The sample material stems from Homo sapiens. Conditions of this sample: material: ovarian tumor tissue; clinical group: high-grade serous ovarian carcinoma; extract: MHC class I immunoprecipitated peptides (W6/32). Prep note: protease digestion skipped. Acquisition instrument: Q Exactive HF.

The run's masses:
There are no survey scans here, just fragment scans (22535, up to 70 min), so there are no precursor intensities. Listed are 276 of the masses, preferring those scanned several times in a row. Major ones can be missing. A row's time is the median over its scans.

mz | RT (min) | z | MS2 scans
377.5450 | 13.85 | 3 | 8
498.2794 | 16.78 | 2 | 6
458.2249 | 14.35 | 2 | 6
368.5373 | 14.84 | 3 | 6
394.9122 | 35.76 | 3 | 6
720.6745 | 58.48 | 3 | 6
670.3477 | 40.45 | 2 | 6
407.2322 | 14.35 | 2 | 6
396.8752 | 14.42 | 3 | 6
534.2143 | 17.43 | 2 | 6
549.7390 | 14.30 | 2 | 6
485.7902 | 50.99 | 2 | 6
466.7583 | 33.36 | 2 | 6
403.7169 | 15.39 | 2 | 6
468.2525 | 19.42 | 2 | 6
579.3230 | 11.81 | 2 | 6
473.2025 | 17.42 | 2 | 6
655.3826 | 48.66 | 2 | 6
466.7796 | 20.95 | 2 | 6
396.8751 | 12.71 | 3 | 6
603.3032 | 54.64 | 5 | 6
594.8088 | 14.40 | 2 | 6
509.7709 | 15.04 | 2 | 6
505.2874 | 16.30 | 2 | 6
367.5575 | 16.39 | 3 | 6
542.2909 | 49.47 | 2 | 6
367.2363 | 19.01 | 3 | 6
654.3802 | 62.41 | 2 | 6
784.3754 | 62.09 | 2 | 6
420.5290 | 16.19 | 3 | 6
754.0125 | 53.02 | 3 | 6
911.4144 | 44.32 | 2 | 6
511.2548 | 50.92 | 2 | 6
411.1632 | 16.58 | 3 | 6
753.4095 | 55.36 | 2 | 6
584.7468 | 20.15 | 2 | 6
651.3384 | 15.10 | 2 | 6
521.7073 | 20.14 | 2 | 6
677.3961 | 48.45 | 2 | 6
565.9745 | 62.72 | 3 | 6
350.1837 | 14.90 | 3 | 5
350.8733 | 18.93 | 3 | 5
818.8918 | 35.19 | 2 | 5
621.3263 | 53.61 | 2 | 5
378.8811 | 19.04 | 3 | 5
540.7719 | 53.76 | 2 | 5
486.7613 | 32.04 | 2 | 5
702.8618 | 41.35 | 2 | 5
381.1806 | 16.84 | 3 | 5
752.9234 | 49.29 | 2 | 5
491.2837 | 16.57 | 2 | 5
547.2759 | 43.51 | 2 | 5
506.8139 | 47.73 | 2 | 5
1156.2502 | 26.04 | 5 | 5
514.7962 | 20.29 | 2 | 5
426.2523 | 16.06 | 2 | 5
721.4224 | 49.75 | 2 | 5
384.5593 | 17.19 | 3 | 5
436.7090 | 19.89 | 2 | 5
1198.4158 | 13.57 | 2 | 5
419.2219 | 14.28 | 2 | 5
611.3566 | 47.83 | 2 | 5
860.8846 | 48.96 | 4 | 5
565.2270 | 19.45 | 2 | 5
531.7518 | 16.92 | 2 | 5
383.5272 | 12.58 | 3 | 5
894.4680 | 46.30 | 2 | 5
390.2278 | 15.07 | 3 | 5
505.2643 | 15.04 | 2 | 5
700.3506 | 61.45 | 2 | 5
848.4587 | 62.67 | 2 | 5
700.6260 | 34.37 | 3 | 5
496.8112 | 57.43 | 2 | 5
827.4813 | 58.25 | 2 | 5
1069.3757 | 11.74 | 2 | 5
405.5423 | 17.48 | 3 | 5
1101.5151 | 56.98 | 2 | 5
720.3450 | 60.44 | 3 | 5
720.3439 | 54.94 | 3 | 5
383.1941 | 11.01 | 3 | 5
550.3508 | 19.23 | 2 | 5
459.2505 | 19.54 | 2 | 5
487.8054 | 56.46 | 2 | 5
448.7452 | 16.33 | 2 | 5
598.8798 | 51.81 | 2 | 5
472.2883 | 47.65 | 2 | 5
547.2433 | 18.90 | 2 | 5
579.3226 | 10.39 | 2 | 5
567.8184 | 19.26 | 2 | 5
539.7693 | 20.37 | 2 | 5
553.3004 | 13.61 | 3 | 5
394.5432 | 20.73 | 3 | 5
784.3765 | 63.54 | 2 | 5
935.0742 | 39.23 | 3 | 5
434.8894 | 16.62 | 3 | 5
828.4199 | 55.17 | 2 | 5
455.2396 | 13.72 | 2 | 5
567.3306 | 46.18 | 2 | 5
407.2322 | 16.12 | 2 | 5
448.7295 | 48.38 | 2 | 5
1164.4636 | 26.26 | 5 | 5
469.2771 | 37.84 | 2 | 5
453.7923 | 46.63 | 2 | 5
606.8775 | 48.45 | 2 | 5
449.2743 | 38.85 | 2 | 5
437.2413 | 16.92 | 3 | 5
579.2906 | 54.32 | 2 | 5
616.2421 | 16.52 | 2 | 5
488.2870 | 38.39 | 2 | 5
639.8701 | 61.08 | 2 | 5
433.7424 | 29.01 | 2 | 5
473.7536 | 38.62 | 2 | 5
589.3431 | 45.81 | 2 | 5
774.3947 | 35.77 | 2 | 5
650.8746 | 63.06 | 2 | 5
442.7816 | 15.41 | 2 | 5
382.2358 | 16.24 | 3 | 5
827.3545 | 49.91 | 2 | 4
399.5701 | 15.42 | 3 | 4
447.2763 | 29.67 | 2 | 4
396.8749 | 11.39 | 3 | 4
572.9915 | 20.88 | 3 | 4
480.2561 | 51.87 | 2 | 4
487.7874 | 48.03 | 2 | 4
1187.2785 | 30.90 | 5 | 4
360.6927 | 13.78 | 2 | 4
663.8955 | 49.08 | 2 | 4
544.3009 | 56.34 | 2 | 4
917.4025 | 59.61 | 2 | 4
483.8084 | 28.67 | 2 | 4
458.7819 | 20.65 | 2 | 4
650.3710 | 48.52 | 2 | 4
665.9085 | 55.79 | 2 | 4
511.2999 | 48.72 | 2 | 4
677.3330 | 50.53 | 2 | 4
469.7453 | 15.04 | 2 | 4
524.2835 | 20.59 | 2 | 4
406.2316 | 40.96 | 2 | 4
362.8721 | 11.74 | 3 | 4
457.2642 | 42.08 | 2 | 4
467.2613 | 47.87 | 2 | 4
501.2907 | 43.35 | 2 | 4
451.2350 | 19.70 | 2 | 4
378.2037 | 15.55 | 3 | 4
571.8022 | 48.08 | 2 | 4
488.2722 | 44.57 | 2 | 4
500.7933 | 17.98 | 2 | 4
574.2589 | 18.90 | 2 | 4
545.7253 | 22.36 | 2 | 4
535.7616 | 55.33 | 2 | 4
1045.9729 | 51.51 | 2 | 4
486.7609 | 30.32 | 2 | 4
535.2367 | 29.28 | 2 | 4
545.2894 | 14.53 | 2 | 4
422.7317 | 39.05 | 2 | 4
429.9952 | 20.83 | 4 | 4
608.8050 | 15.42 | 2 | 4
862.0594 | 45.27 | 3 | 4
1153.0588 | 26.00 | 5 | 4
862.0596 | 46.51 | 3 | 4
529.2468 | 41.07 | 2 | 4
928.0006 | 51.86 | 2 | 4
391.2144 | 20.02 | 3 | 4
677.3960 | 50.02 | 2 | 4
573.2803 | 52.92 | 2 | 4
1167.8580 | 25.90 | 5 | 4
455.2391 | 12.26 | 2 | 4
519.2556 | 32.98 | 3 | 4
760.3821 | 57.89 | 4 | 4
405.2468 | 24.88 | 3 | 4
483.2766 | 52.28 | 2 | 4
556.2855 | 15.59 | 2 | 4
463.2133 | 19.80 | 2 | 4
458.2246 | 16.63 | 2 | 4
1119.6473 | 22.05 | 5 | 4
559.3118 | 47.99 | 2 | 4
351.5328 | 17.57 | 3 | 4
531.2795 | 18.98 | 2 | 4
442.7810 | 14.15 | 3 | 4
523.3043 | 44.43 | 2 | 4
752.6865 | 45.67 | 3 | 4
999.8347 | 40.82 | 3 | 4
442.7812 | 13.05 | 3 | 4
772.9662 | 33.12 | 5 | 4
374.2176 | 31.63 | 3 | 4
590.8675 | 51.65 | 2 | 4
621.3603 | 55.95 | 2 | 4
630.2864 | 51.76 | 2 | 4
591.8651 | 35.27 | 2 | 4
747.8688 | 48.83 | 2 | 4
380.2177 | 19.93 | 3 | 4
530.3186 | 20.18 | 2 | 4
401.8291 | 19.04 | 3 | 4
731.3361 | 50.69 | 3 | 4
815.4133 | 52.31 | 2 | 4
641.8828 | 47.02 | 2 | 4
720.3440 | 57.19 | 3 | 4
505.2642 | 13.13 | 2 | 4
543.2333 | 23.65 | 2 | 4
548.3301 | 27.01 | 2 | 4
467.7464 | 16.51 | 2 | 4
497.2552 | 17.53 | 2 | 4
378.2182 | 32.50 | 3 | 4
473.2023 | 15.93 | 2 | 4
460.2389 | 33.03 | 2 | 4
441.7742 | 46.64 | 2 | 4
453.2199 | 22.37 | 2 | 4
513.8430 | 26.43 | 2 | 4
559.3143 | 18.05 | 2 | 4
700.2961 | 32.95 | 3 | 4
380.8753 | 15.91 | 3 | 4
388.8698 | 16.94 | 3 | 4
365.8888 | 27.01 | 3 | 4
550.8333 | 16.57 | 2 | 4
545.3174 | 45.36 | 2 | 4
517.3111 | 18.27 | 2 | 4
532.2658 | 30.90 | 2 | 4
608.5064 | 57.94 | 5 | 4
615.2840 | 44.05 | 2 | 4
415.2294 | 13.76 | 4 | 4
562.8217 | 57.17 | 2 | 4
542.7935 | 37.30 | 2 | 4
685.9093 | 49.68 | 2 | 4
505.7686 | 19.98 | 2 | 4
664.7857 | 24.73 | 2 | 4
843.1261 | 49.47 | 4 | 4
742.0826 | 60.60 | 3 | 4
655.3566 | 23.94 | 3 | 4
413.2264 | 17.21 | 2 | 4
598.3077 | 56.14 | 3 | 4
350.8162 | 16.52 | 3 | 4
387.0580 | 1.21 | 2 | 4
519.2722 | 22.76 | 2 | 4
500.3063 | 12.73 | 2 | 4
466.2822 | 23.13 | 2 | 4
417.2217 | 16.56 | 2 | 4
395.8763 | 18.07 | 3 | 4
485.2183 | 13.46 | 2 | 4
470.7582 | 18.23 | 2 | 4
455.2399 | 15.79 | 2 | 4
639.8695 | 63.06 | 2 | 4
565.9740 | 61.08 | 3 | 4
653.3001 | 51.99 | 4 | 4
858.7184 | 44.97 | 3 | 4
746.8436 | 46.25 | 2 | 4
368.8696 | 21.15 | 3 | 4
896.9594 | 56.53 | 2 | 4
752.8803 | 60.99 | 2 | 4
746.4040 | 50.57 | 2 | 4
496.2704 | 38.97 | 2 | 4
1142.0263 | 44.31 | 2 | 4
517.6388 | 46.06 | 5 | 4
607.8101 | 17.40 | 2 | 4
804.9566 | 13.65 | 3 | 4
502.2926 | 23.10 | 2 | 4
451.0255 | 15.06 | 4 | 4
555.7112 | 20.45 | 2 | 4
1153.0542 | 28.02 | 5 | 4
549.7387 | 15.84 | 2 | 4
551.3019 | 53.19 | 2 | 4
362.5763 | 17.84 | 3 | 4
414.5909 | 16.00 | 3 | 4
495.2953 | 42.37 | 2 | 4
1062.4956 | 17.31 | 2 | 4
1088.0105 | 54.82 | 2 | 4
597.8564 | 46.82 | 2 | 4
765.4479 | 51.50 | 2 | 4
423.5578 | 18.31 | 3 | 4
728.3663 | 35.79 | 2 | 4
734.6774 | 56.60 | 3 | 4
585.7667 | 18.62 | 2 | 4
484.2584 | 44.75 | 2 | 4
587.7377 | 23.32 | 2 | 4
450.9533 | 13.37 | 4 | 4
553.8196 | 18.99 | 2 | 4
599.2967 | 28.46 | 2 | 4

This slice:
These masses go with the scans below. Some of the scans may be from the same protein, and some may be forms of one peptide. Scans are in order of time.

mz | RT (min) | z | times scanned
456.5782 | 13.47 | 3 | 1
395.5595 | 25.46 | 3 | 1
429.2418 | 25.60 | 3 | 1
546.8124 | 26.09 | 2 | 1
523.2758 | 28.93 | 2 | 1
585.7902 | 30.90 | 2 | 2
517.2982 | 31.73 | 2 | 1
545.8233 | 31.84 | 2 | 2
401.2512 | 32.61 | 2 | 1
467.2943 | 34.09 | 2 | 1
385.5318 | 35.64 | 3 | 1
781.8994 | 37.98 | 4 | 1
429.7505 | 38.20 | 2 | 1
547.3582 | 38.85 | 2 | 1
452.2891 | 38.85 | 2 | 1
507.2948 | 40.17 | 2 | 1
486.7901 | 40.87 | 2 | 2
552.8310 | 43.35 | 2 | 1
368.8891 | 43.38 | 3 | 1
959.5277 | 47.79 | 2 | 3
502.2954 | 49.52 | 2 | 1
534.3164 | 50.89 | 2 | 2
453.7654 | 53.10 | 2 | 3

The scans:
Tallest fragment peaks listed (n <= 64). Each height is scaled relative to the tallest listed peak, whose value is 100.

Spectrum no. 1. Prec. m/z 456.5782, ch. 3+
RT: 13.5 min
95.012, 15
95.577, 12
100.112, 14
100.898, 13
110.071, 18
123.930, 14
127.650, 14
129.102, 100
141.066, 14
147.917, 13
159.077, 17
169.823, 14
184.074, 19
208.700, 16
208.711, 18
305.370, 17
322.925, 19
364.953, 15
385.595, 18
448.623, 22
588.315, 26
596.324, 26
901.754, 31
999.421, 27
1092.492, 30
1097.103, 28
Peptide candidates: none found

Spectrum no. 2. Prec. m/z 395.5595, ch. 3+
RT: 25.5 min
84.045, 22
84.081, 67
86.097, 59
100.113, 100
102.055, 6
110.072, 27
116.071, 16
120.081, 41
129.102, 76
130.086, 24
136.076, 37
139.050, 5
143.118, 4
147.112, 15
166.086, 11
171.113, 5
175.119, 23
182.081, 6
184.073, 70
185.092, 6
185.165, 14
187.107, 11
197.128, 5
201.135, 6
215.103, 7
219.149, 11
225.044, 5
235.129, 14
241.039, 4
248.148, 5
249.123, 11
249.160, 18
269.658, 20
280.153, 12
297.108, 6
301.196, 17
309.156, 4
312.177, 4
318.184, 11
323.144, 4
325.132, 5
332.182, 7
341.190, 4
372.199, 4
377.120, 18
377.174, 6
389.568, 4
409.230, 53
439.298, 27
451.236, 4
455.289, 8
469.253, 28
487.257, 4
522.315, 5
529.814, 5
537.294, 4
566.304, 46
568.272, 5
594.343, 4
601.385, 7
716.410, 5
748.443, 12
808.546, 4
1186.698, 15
Peptide candidates:
1) PSRQPPLPHR (confidence 0.99)
Explained peaks:
* 86.097 = immonium L/I
* 409.230 = y_3
* 566.304 = b_5
* 469.253 = b_4
* 110.072 = immonium H
* 175.119 = y_1
* 84.045 = immonium Q-17
* 235.129 = b_4^2+
* 332.182 = b_6^2+
* 185.092 = b_2
* 522.315 = y_4
* 372.199 = SRQ internal
* 312.177 = y_2
* 451.236 = b_4-18
* 341.190 = b_3

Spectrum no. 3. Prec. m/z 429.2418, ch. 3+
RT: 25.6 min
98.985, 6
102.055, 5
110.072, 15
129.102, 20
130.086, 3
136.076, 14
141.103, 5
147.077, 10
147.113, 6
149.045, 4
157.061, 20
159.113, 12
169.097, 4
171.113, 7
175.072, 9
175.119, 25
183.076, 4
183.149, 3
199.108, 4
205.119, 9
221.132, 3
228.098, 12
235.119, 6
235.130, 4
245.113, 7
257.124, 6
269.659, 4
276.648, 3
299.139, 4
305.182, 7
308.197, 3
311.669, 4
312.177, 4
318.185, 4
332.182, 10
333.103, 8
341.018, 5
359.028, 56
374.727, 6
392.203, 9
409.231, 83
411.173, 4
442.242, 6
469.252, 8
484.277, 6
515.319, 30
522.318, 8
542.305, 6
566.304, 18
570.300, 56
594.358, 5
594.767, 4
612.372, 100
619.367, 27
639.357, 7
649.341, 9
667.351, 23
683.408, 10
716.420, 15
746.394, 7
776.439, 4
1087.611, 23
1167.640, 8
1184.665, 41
Compared with scan 2, this peptide measures about 101.05 Da heavier. Shared peaks include that scan's y_1, y_2, y_3 and y_4. Shifted by that mass: scan 2's b_3 to 442.242 (b_4 here), b_4 to 570.300 (b_5 here), b_5 to 667.351 (b_6 here).
Peptide candidates:
1) TPSRQPPLPHR (confidence 0.99)
Explained peaks:
* 409.231 = y_3
* 570.300 = b_5
* 1184.665 = y_10
* 619.367 = y_5
* 175.119 = y_1
* 667.351 = b_6
* 1087.611 = y_9
* 566.304 = PSRQP internal
* 110.072 = immonium H
* 716.420 = y_6
* 205.119 = y_3^2+
* 649.341 = b_6-18
* 392.203 = y_3-17
* 469.252 = PSRQ internal
* 1167.640 = y_10-17
* 522.318 = y_4
* 746.394 = b_7-18
* 639.357 = a_6
* 171.113 = a_2
* 442.242 = b_4
* 542.305 = a_5
* 235.119 = PH internal
* 199.108 = b_2
* 312.177 = y_2
* 276.648 = b_5-18^2+
* 308.197 = PPL internal
Probably mixed in: SSAPPLTGK [z=2] - y_1 147.113, b_2 175.072, y_3 305.182, y_5 515.319, y_6 612.372, y_7 683.408

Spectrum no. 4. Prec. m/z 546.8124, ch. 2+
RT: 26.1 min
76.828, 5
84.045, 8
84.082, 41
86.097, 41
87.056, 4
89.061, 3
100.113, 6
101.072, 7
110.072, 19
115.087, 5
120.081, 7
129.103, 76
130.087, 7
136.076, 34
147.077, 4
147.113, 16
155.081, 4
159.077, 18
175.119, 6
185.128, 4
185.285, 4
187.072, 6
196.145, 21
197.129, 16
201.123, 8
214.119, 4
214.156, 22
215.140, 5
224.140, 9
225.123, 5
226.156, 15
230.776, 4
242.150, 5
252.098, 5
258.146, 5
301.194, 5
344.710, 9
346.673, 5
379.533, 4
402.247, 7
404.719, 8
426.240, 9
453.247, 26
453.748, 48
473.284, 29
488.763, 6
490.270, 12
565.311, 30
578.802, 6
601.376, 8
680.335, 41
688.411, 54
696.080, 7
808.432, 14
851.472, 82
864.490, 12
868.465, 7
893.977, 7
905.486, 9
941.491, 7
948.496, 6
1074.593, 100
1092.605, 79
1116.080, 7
Peptide candidates:
1) QLYSKAVQR (confidence 0.99)
Explained peaks:
* 851.472 = y_7
* 688.411 = y_6
* 84.082 = immonium K-17
* 86.097 = immonium L/I
* 136.076 = immonium Y
* 473.284 = y_4
* 214.156 = a_2
* 344.710 = y_6^2+
* 426.240 = y_7^2+
* 224.140 = b_2-18
* 601.376 = y_5
* 84.045 = immonium Q-17
* 402.247 = y_3
* 101.072 = a_1
* 175.119 = y_1
* 301.194 = y_5^2+
* 242.150 = b_2
* 225.123 = b_2-17

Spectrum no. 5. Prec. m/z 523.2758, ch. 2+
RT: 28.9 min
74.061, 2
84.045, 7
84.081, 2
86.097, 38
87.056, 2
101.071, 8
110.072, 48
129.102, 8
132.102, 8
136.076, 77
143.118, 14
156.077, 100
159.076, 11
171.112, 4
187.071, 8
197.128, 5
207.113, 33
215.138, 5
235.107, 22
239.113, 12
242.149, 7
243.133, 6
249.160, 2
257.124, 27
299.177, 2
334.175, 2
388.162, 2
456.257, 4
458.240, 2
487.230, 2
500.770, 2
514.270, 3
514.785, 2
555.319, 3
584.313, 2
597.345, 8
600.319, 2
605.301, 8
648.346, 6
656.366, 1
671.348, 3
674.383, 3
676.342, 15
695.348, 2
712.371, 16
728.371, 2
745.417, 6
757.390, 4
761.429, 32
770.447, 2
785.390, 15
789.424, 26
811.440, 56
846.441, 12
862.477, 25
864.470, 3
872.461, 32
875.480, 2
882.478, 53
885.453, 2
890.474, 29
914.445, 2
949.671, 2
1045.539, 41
Peptide candidates:
1) YAVDRAITH (confidence 0.99)
Explained peaks:
* 156.077 = y_1
* 136.076 = immonium Y
* 811.440 = y_7
* 882.478 = y_8
* 110.072 = immonium H
* 1045.539 = prec
* 86.097 = immonium L/I
* 207.113 = a_2
* 761.429 = a_7
* 872.461 = b_8-18
* 890.474 = b_8
* 257.124 = y_2
* 789.424 = b_7
* 862.477 = a_8
* 235.107 = b_2
* 712.371 = y_6
* 676.342 = b_6
* 143.118 = AV-28 internal
* 239.113 = y_2-18
* 597.345 = y_5
* 605.301 = b_5
* 648.346 = a_6
* 197.128 = IT-18 internal
* 215.138 = IT internal
* 171.112 = AV internal
* 456.257 = DRAI internal
* 864.470 = y_8-18
* 514.270 = prec-18^2+
* 695.348 = y_6-17
* 299.177 = y_5^2+
* 334.175 = b_3
* 74.061 = immonium T

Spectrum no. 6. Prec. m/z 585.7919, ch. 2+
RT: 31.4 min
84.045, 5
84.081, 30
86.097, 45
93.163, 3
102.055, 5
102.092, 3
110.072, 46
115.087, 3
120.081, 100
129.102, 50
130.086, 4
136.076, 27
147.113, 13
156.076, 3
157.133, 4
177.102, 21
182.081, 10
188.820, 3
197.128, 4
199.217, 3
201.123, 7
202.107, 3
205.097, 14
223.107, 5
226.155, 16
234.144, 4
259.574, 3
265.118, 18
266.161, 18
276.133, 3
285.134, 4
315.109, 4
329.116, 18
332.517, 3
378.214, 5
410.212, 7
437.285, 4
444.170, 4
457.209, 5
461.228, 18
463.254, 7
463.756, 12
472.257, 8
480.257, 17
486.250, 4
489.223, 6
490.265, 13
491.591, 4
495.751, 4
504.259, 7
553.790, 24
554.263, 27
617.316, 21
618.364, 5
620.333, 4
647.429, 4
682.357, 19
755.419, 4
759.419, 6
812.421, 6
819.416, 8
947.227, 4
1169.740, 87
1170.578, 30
Peptide candidates:
1) FGFHKPKM(ox)Y (confidence 0.99)
Explained peaks:
* 120.081 = immonium F
* 110.072 = immonium H
* 1170.578 = prec
* 84.081 = immonium K-17
* 554.263 = y_4
* 136.076 = immonium Y
* 553.790 = prec-64^2+
* 177.102 = a_2
* 617.316 = b_5
* 682.357 = y_5
* 265.118 = y_2-64
* 329.116 = y_2
* 461.228 = a_4
* 205.097 = b_2
* 490.265 = y_4-64
* 182.081 = y_1
* 819.416 = y_6
* 410.212 = y_6^2+
* 489.223 = b_4
* 457.209 = y_3
* 378.214 = y_6-64^2+
* 618.364 = y_5-64
* 755.419 = y_6-64
* 486.250 = b_8-18^2+

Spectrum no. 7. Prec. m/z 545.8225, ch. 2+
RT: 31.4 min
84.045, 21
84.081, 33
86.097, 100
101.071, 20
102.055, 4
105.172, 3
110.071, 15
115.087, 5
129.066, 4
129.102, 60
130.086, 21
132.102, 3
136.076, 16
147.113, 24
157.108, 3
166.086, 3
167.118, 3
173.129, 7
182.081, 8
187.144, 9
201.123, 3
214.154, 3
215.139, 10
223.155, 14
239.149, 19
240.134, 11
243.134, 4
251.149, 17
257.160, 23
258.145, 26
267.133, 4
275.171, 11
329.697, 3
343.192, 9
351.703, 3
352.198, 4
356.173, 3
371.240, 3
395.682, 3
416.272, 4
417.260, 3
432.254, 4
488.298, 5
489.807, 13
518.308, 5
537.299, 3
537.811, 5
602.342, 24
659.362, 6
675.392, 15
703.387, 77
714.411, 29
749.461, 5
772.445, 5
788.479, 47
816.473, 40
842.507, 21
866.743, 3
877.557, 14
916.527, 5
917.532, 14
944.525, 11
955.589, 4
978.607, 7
Peptide candidates:
1) RIFANTIQK (confidence 0.99)
Explained peaks:
* 86.097 = immonium L/I
* 703.387 = b_6
* 129.102 = y_1-18
* 788.479 = a_7
* 816.473 = b_7
* 84.081 = immonium K-17
* 258.145 = y_2-17
* 147.113 = y_1
* 602.342 = b_5
* 257.160 = y_2-18
* 130.086 = y_1-17
* 84.045 = immonium Q-17
* 101.071 = immonium Q
* 675.392 = a_6
* 944.525 = b_8
* 275.171 = y_2
* 215.139 = TI internal
* 187.144 = TI-28 internal
* 343.192 = b_6-18^2+
* 916.527 = y_8-18
* 488.298 = b_4
* 352.198 = b_6^2+
* 417.260 = b_3

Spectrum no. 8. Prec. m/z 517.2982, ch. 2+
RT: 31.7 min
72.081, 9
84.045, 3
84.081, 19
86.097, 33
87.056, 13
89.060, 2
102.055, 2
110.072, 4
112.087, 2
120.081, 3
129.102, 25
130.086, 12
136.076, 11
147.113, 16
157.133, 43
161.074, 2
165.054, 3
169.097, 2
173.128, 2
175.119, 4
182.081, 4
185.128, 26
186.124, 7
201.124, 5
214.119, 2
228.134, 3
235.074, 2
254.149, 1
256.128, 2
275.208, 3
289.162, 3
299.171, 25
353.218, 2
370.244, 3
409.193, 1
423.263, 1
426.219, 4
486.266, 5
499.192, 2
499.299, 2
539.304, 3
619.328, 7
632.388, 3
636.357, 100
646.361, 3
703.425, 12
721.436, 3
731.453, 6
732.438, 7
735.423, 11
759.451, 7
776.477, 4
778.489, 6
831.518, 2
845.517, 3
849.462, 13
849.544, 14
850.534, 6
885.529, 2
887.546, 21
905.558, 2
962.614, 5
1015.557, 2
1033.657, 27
Peptide candidates:
1) ALNVPLHNR (confidence 0.99)
Explained peaks:
* 636.357 = y_5
* 157.133 = a_2
* 86.097 = immonium L/I
* 185.128 = b_2
* 299.171 = b_3
* 849.462 = y_7
* 87.056 = immonium N
* 735.423 = y_6
* 72.081 = immonium V
* 186.124 = NV-28 internal
* 619.328 = y_5-17
* 426.219 = y_3
* 110.072 = immonium H
* 175.119 = y_1
* 539.304 = y_4
* 228.134 = LN internal
* 289.162 = y_2
* 214.119 = NV internal
* 112.087 = immonium R-17
* 409.193 = y_3-17
Probably mixed in: ALASRFLKK [z=2] - y_1 147.113, y_2 275.208, b_5 499.299, b_6 646.361, b_7 759.451, y_6 778.489, b_8 887.546, y_8 962.614

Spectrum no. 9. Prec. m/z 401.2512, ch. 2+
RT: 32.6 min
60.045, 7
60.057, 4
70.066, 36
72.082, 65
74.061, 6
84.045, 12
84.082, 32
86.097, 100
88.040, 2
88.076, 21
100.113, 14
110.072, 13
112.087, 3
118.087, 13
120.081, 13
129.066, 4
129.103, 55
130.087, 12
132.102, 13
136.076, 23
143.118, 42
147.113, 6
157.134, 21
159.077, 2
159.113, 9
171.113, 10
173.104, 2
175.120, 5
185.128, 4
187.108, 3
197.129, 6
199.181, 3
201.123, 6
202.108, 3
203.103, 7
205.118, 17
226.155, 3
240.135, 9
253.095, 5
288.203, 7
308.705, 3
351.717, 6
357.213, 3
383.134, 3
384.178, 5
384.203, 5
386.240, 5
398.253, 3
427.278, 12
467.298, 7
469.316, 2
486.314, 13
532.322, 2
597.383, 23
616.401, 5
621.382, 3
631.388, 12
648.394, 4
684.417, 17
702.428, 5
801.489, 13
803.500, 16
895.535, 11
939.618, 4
Peptide candidates:
1) GLARAKSV (confidence 0.60)
Explained peaks:
* 86.097 = immonium L/I
* 72.082 = immonium V
* 143.118 = a_2
* 84.082 = immonium K-17
* 597.383 = b_6
* 684.417 = b_7
* 205.118 = y_2
* 118.087 = y_1
* 801.489 = prec
* 427.278 = ARAK internal
* 631.388 = y_6
* 171.113 = b_2
* 60.045 = immonium S
* 386.240 = y_4-18
* 187.108 = y_2-18
* 398.253 = b_4
* 112.087 = immonium R-17

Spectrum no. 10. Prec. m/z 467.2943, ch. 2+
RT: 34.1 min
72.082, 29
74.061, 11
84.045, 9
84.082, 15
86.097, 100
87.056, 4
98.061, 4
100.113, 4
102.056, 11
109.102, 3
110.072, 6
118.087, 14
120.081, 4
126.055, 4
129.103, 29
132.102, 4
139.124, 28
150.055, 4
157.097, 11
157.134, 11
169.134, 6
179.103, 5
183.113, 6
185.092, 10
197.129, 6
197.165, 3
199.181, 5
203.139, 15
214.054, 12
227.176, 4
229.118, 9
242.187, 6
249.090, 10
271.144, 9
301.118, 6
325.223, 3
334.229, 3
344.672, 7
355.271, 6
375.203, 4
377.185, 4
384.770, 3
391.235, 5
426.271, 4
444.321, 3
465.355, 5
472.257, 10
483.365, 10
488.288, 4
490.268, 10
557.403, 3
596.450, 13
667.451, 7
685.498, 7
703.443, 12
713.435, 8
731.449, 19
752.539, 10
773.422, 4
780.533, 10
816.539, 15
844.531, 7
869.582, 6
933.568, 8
Peptide candidates:
1) TM(ox)KIKIIA (confidence 0.99)
Explained peaks:
* 86.097 = immonium L/I
* 731.449 = b_6
* 203.139 = y_2
* 816.539 = a_7
* 84.082 = immonium K-17
* 74.061 = a_1
* 472.257 = b_4-18
* 490.268 = b_4
* 249.090 = b_2
* 185.092 = b_2-64
* 780.533 = b_7-64
* 483.365 = KIKI internal
* 713.435 = b_6-18
* 685.498 = y_6
* 844.531 = b_7
* 667.451 = b_6-64
* 355.271 = IKI internal
* 377.185 = b_3
* 426.271 = b_4-64
* 557.403 = y_5
* 444.321 = y_4

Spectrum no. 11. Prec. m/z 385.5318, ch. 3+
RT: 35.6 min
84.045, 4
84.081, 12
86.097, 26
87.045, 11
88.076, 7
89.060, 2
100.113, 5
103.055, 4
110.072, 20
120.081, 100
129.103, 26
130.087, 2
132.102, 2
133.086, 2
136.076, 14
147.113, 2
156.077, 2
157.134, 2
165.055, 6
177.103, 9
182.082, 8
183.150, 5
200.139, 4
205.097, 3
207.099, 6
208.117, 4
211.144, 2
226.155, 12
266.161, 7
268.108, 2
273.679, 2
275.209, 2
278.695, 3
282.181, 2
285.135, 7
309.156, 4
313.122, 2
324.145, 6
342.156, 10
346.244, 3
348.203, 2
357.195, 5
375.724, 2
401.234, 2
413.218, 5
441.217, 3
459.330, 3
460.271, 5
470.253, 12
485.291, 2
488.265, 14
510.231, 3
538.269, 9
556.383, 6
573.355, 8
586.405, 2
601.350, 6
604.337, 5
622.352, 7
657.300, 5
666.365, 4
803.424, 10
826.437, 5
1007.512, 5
Compared with scan 6, the neutral mass is about 16.00 Da lighter. The peaks in common include scan 6's b_2 and y_1. Shifted by that mass: that scan's y_2 to 313.122, y_3 to 441.217, y_4 to 538.269, y_5 to 666.365, y_6 to 803.424.
Peptide candidates:
1) FGFHKPKMY (confidence 0.99)
Explained peaks:
* 120.081 = immonium F
* 110.072 = immonium H
* 136.076 = immonium Y
* 84.081 = immonium K-17
* 470.253 = GFHK internal
* 342.156 = GFH internal
* 803.424 = y_6
* 177.103 = a_2
* 538.269 = y_4
* 182.082 = y_1
* 1007.512 = y_8
* 357.195 = PKM internal
* 666.365 = y_5
* 441.217 = y_3
* 205.097 = b_2
* 485.291 = KPKM internal
* 313.122 = y_2

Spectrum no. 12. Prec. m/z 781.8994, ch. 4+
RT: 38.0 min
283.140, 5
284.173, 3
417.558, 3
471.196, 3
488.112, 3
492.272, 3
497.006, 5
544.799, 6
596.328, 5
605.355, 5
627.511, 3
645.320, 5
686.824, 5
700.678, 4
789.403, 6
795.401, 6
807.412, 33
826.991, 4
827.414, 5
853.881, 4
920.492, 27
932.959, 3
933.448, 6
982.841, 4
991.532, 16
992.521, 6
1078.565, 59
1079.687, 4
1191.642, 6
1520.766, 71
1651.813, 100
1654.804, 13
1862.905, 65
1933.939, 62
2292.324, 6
Peptide candidates: none found

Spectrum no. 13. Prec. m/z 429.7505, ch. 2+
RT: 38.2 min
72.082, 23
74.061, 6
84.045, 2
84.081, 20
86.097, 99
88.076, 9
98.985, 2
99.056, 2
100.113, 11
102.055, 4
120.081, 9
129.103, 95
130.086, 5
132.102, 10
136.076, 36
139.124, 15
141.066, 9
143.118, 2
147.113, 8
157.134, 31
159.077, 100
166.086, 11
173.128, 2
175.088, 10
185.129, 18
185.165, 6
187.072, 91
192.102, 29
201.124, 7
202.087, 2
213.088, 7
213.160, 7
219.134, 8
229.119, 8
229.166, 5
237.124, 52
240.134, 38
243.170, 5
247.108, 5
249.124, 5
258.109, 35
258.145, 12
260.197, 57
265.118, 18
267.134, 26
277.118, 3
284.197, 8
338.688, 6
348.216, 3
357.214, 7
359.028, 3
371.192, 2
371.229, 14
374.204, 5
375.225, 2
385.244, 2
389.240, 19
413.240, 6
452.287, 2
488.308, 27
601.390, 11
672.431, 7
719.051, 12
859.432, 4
Peptide candidates: no peptide assigned

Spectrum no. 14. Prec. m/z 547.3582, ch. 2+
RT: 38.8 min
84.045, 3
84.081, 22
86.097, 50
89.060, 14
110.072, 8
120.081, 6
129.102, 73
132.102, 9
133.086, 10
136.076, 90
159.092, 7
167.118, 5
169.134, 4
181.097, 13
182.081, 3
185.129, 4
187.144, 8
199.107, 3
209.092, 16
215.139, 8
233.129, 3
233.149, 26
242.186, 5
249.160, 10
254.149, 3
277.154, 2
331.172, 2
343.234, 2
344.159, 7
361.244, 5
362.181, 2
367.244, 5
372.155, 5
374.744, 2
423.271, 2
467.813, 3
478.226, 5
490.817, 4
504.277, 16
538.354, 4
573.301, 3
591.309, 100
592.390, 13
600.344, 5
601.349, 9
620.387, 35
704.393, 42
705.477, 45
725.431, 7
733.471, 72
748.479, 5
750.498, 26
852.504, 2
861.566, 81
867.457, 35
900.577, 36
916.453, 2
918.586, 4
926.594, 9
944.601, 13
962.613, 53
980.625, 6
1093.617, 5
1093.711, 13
Peptide candidates:
1) LPRPGVIKTI (confidence 0.99)
Explained peaks:
* 861.566 = b_8
* 733.471 = b_7
* 962.613 = b_9
* 86.097 = immonium L/I
* 705.477 = a_7
* 620.387 = b_6
* 233.149 = y_2
* 84.081 = immonium K-17
* 1093.711 = prec
* 592.390 = a_6
* 944.601 = b_9-18
* 132.102 = y_1
* 215.139 = y_2-18
* 980.625 = y_9
* 367.244 = b_3
* 361.244 = y_3
* 538.354 = prec-18^2+
* 490.817 = y_9^2+
* 254.149 = PGV internal
* 343.234 = y_3-18

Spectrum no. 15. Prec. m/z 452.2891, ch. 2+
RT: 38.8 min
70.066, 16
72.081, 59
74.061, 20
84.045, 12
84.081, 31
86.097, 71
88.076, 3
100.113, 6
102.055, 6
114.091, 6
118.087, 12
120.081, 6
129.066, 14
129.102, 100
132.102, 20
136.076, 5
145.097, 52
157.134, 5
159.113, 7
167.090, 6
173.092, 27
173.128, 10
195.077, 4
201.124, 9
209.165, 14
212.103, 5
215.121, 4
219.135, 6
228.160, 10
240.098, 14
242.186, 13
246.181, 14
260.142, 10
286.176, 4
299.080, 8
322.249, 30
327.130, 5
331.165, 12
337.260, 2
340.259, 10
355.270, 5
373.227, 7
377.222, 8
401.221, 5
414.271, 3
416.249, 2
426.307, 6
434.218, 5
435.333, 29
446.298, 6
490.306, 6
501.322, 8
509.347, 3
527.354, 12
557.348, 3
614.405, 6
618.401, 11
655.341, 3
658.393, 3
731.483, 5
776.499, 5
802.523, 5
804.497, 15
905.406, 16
Peptide candidates:
1) TALKIMKV (confidence 0.99)
Explained peaks:
* 86.097 = immonium L/I
* 72.081 = immonium V
* 145.097 = a_2
* 84.081 = immonium K-17
* 173.092 = b_2
* 74.061 = a_1
* 246.181 = y_2
* 118.087 = y_1
* 527.354 = b_5
* 618.401 = y_5
* 501.322 = KIMK internal
* 377.222 = y_3
* 373.227 = KIM internal
* 426.307 = ALKI internal
* 490.306 = y_4
* 731.483 = y_6
* 802.523 = y_7
* 355.270 = LKI internal
* 286.176 = b_3
* 658.393 = b_6
* 509.347 = b_5-18
* 414.271 = b_4

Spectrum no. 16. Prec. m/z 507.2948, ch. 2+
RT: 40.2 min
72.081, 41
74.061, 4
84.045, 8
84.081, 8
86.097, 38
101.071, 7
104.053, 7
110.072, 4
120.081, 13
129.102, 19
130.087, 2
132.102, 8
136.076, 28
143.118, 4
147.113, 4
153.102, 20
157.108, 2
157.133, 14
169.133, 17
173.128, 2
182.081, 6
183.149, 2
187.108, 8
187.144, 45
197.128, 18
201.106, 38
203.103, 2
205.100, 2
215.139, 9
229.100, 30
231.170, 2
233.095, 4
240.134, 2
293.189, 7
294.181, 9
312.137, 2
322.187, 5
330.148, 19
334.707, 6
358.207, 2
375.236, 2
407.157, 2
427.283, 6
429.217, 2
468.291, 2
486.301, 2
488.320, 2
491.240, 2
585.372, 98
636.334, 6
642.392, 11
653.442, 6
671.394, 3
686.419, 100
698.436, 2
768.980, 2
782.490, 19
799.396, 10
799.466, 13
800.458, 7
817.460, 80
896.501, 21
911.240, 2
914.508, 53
Peptide candidates:
1) VPMTPLRTV (confidence 0.99)
Explained peaks:
* 686.419 = y_6
* 585.372 = y_5
* 817.460 = y_7
* 914.508 = y_8
* 72.081 = immonium V
* 201.106 = PM-28 internal
* 86.097 = immonium L/I
* 229.100 = PM internal
* 896.501 = b_8
* 330.148 = PMT internal
* 197.128 = b_2
* 169.133 = a_2
* 293.189 = y_5^2+
* 104.053 = immonium M
* 334.707 = y_6-18^2+
* 233.095 = MT internal
* 74.061 = immonium T
* 468.291 = TPLR internal
* 375.236 = y_3
* 312.137 = PMT-18 internal
* 205.100 = MT-28 internal
* 429.217 = b_4
* 358.207 = y_3-17
* 488.320 = y_4

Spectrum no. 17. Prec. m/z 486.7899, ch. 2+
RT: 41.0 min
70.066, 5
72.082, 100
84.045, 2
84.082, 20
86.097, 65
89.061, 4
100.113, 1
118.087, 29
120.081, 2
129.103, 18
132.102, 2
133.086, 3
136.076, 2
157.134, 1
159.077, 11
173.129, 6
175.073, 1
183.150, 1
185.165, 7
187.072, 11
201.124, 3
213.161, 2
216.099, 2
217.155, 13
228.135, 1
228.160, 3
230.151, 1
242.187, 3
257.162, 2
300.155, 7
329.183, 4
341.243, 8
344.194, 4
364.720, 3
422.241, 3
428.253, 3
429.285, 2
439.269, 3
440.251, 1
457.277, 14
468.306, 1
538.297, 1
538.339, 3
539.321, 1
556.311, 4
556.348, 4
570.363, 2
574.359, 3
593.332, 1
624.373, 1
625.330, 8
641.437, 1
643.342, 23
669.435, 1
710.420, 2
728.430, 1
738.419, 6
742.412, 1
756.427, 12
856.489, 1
Peptide candidates:
1) DALKQSLVV (confidence 0.99)
Explained peaks:
* 72.082 = immonium V
* 86.097 = immonium L/I
* 118.087 = y_1
* 643.342 = b_6
* 84.082 = immonium K-17
* 457.277 = LKQS internal
* 217.155 = y_2
* 756.427 = b_7
* 187.072 = b_2
* 159.077 = a_2
* 625.330 = b_6-18
* 300.155 = b_3
* 185.165 = LV-28 internal
* 173.129 = SL-28 internal
* 738.419 = b_7-18
* 556.311 = b_5
* 344.194 = KQS internal
* 329.183 = QSL internal
* 428.253 = b_4
* 201.124 = SL internal
* 242.187 = LK internal
* 257.162 = KQ internal
* 84.045 = immonium Q-17
* 213.161 = LV internal
* 216.099 = QS internal
* 728.430 = a_7
* 538.297 = b_5-18

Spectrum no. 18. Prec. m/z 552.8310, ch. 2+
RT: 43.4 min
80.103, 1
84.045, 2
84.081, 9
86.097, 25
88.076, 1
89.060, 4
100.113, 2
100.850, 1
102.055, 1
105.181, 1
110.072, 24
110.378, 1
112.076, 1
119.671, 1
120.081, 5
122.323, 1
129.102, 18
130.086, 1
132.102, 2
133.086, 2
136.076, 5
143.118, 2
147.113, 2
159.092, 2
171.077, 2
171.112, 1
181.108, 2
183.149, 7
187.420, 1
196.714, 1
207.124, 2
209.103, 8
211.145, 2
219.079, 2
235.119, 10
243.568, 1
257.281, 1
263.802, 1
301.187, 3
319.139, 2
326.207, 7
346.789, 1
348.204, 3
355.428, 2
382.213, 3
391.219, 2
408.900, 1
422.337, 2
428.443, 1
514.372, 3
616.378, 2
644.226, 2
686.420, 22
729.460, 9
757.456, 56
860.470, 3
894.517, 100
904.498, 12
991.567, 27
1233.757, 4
Peptide candidates:
1) LPHAGDRILI (confidence 0.99)
Explained peaks:
* 894.517 = y_8
* 757.456 = y_7
* 991.567 = y_9
* 86.097 = immonium L/I
* 110.072 = immonium H
* 686.420 = y_6
* 235.119 = PH internal
* 209.103 = HA internal
* 183.149 = a_2
* 514.372 = y_4
* 860.470 = b_8
* 348.204 = b_3
* 211.145 = b_2
* 132.102 = y_1
* 181.108 = HA-28 internal
* 207.124 = PH-28 internal

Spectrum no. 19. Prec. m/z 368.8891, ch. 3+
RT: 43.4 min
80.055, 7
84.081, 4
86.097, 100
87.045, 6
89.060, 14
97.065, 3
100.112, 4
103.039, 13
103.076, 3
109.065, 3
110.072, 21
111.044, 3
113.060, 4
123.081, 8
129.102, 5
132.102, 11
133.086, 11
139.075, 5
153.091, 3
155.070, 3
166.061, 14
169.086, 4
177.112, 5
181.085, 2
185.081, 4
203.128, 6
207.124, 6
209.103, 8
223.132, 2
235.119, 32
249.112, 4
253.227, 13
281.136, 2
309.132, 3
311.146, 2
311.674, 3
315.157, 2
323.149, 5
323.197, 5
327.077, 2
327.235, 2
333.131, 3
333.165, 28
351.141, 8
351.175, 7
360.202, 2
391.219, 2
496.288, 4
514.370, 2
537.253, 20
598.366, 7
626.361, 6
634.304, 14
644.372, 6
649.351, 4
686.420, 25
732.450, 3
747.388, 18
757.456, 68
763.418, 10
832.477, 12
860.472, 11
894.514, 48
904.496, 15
Same neutral mass as scan 18, at another charge and at about the same time. Shared peaks include that scan's b_8, y_1, y_4, y_6, y_7 and y_8.
Peptide candidates:
1) LPHAGDRILI (confidence 0.99)
Explained peaks:
* 86.097 = immonium L/I
* 757.456 = y_7
* 894.514 = y_8
* 235.119 = PH internal
* 686.420 = y_6
* 110.072 = immonium H
* 747.388 = b_7
* 634.304 = PHAGDR internal
* 832.477 = a_8
* 132.102 = y_1
* 860.472 = b_8
* 209.103 = HA internal
* 207.124 = PH-28 internal
* 496.288 = y_9^2+
* 514.370 = y_4

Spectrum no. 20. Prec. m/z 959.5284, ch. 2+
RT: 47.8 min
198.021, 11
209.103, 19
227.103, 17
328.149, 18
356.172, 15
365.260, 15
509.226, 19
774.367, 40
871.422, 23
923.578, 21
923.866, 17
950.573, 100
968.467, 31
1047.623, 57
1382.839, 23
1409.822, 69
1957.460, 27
Peptide candidates:
1) TAGIQRIPLPPPPAPETY (confidence 0.60)
Explained peaks:
* 950.573 = b_9
* 1409.822 = b_14
* 1047.623 = b_10
* 774.367 = y_7
* 968.467 = y_9
* 871.422 = y_8
* 509.226 = y_4
* 328.149 = PET internal
* 227.103 = PE internal

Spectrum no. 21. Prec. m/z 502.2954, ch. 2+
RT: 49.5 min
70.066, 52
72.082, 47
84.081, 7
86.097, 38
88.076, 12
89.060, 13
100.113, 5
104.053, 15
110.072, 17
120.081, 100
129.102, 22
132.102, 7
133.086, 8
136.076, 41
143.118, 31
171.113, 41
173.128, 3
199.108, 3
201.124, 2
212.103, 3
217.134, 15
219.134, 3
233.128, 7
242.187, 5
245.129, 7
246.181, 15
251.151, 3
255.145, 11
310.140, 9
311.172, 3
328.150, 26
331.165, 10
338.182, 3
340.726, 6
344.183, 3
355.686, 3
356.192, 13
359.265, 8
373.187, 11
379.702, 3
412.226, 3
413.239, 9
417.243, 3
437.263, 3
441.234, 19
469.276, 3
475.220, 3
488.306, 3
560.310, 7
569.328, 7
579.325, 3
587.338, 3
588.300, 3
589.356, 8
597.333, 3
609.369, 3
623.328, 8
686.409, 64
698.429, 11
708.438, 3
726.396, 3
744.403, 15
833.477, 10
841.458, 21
Peptide candidates:
1) VAFPTEIKV (confidence 0.99)
Explained peaks:
* 120.081 = immonium F
* 686.409 = y_6
* 70.066 = immonium P
* 72.082 = immonium V
* 171.113 = b_2
* 86.097 = immonium L/I
* 143.118 = a_2
* 328.150 = PTE internal
* 441.234 = PTEI internal
* 246.181 = y_2
* 217.134 = FP-28 internal
* 833.477 = y_7
* 310.140 = PTE-18 internal
* 359.265 = y_3
* 589.356 = y_5
* 84.081 = immonium K-17
* 245.129 = FP internal
* 569.328 = PTEIK internal
* 242.187 = IK internal
* 475.220 = FPTE internal
* 344.183 = TEI internal
* 417.243 = y_7^2+
* 199.108 = PT internal
* 488.306 = y_4

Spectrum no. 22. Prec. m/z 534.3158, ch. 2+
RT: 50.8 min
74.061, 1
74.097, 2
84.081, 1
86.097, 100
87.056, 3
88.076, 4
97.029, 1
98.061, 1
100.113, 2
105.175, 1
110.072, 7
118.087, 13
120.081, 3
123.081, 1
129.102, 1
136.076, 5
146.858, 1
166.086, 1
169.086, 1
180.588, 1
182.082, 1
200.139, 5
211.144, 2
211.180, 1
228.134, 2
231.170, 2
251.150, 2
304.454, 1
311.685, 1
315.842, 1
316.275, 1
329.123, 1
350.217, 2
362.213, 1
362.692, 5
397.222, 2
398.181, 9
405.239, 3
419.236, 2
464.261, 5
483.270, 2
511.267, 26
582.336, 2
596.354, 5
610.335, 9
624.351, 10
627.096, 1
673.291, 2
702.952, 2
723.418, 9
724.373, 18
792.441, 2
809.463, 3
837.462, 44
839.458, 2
Peptide candidates:
1) IPYHIVNIV (confidence 0.99)
Explained peaks:
* 86.097 = immonium L/I
* 837.462 = b_7
* 511.267 = b_4
* 724.373 = PYHIVN internal
* 118.087 = y_1
* 624.351 = b_5
* 723.418 = b_6
* 398.181 = PYH internal
* 610.335 = PYHIV internal
* 110.072 = immonium H
* 596.354 = a_5
* 136.076 = immonium Y
* 200.139 = NI-28 internal
* 464.261 = HIVN internal
* 87.056 = immonium N
* 809.463 = a_7
* 483.270 = a_4
* 228.134 = NI internal
* 251.150 = HI internal
* 419.236 = b_7^2+
* 231.170 = y_2
* 211.144 = b_2
* 350.217 = HIV internal
* 362.213 = b_6^2+

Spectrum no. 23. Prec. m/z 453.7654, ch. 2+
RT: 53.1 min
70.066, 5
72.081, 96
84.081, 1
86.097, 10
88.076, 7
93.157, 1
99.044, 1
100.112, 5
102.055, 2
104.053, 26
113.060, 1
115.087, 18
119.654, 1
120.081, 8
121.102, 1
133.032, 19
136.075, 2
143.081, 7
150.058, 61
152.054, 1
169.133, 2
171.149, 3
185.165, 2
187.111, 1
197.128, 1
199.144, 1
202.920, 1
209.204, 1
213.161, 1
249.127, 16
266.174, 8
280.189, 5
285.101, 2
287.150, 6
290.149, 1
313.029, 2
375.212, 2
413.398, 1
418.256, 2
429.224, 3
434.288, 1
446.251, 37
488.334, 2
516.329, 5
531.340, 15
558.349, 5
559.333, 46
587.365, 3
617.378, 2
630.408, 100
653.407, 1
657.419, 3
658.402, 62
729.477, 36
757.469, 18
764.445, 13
Peptide candidates:
1) AAFRIVVM (confidence 0.99)
Explained peaks:
* 630.408 = a_6
* 72.081 = immonium V
* 658.402 = b_6
* 150.058 = y_1
* 559.333 = b_5
* 446.251 = b_4
* 729.477 = a_7
* 104.053 = immonium M
* 115.087 = a_2
* 757.469 = b_7
* 249.127 = y_2
* 531.340 = a_5
* 764.445 = y_6
* 86.097 = immonium L/I
* 120.081 = immonium F
* 143.081 = b_2
* 516.329 = FRIV internal
* 171.149 = VV-28 internal
* 429.224 = b_4-17
* 418.256 = a_4
* 617.378 = y_5
* 185.165 = IV-28 internal
* 375.212 = AFR internal
* 199.144 = VV internal
* 290.149 = b_3
* 213.161 = IV internal

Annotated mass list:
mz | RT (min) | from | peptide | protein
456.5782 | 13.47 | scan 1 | no label | -
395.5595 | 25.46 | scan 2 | PSRQPPLPHR | KHDRBS1
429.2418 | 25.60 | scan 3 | TPSRQPPLPHR | KHDRBS1
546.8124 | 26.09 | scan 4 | QLYSKAVQR | WDTC1
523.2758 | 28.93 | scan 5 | YAVDRAITH | HNRNPL
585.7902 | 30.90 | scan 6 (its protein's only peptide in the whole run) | FGFHKPKM(ox)Y | SINHCAF (rests on one peptide)
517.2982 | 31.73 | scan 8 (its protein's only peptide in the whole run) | ALNVPLHNR | PPP1R21 (rests on one peptide)
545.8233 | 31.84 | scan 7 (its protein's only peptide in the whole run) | RIFANTIQK | ENTPD4 (rests on one peptide)
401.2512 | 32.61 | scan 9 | GLARAKSV (uncertain) | CDK18 (or a close relative), if the peptide is right
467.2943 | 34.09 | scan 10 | TM(ox)KIKIIA | ACTB (or a close relative)
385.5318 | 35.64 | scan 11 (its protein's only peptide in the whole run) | FGFHKPKMY | SINHCAF (rests on one peptide)
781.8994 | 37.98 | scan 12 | no label | -
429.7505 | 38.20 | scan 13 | no label | -
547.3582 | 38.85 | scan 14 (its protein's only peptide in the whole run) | LPRPGVIKTI | FOSL2 (rests on one peptide)
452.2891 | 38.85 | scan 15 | TALKIMKV | MLX
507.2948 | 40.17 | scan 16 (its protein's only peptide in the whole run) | VPMTPLRTV | BCCIP (rests on one peptide)
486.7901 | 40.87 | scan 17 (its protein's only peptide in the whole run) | DALKQSLVV | PCDHGA1 (or a close relative) (rests on one peptide)
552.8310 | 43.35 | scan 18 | LPHAGDRILI | WDTC1
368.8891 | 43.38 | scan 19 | LPHAGDRILI | WDTC1
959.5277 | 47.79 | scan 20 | TAGIQRIPLPPPPAPETY (uncertain) | KHDRBS1, if the peptide is right
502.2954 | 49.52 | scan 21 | VAFPTEIKV | C7orf25
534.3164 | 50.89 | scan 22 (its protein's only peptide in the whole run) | IPYHIVNIV | SARS1 (rests on one peptide)
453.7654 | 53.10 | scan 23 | AAFRIVVM | HDAC7

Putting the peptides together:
- Scans 2 and 3: 2 peptides of KH domain-containing, RNA-binding, signal transduction-associated protein 1 (KHDRBS1, Q07666). These scans cover residues 33-43 of its 443 residues. Scan 20 may belong here too.
- Scans 4, 18 and 19: 2 peptides of WD and tetratricopeptide repeats protein 1 (WDTC1, Q8N5D0). These scans cover residues 99-108 and 383-391 of its 677 residues.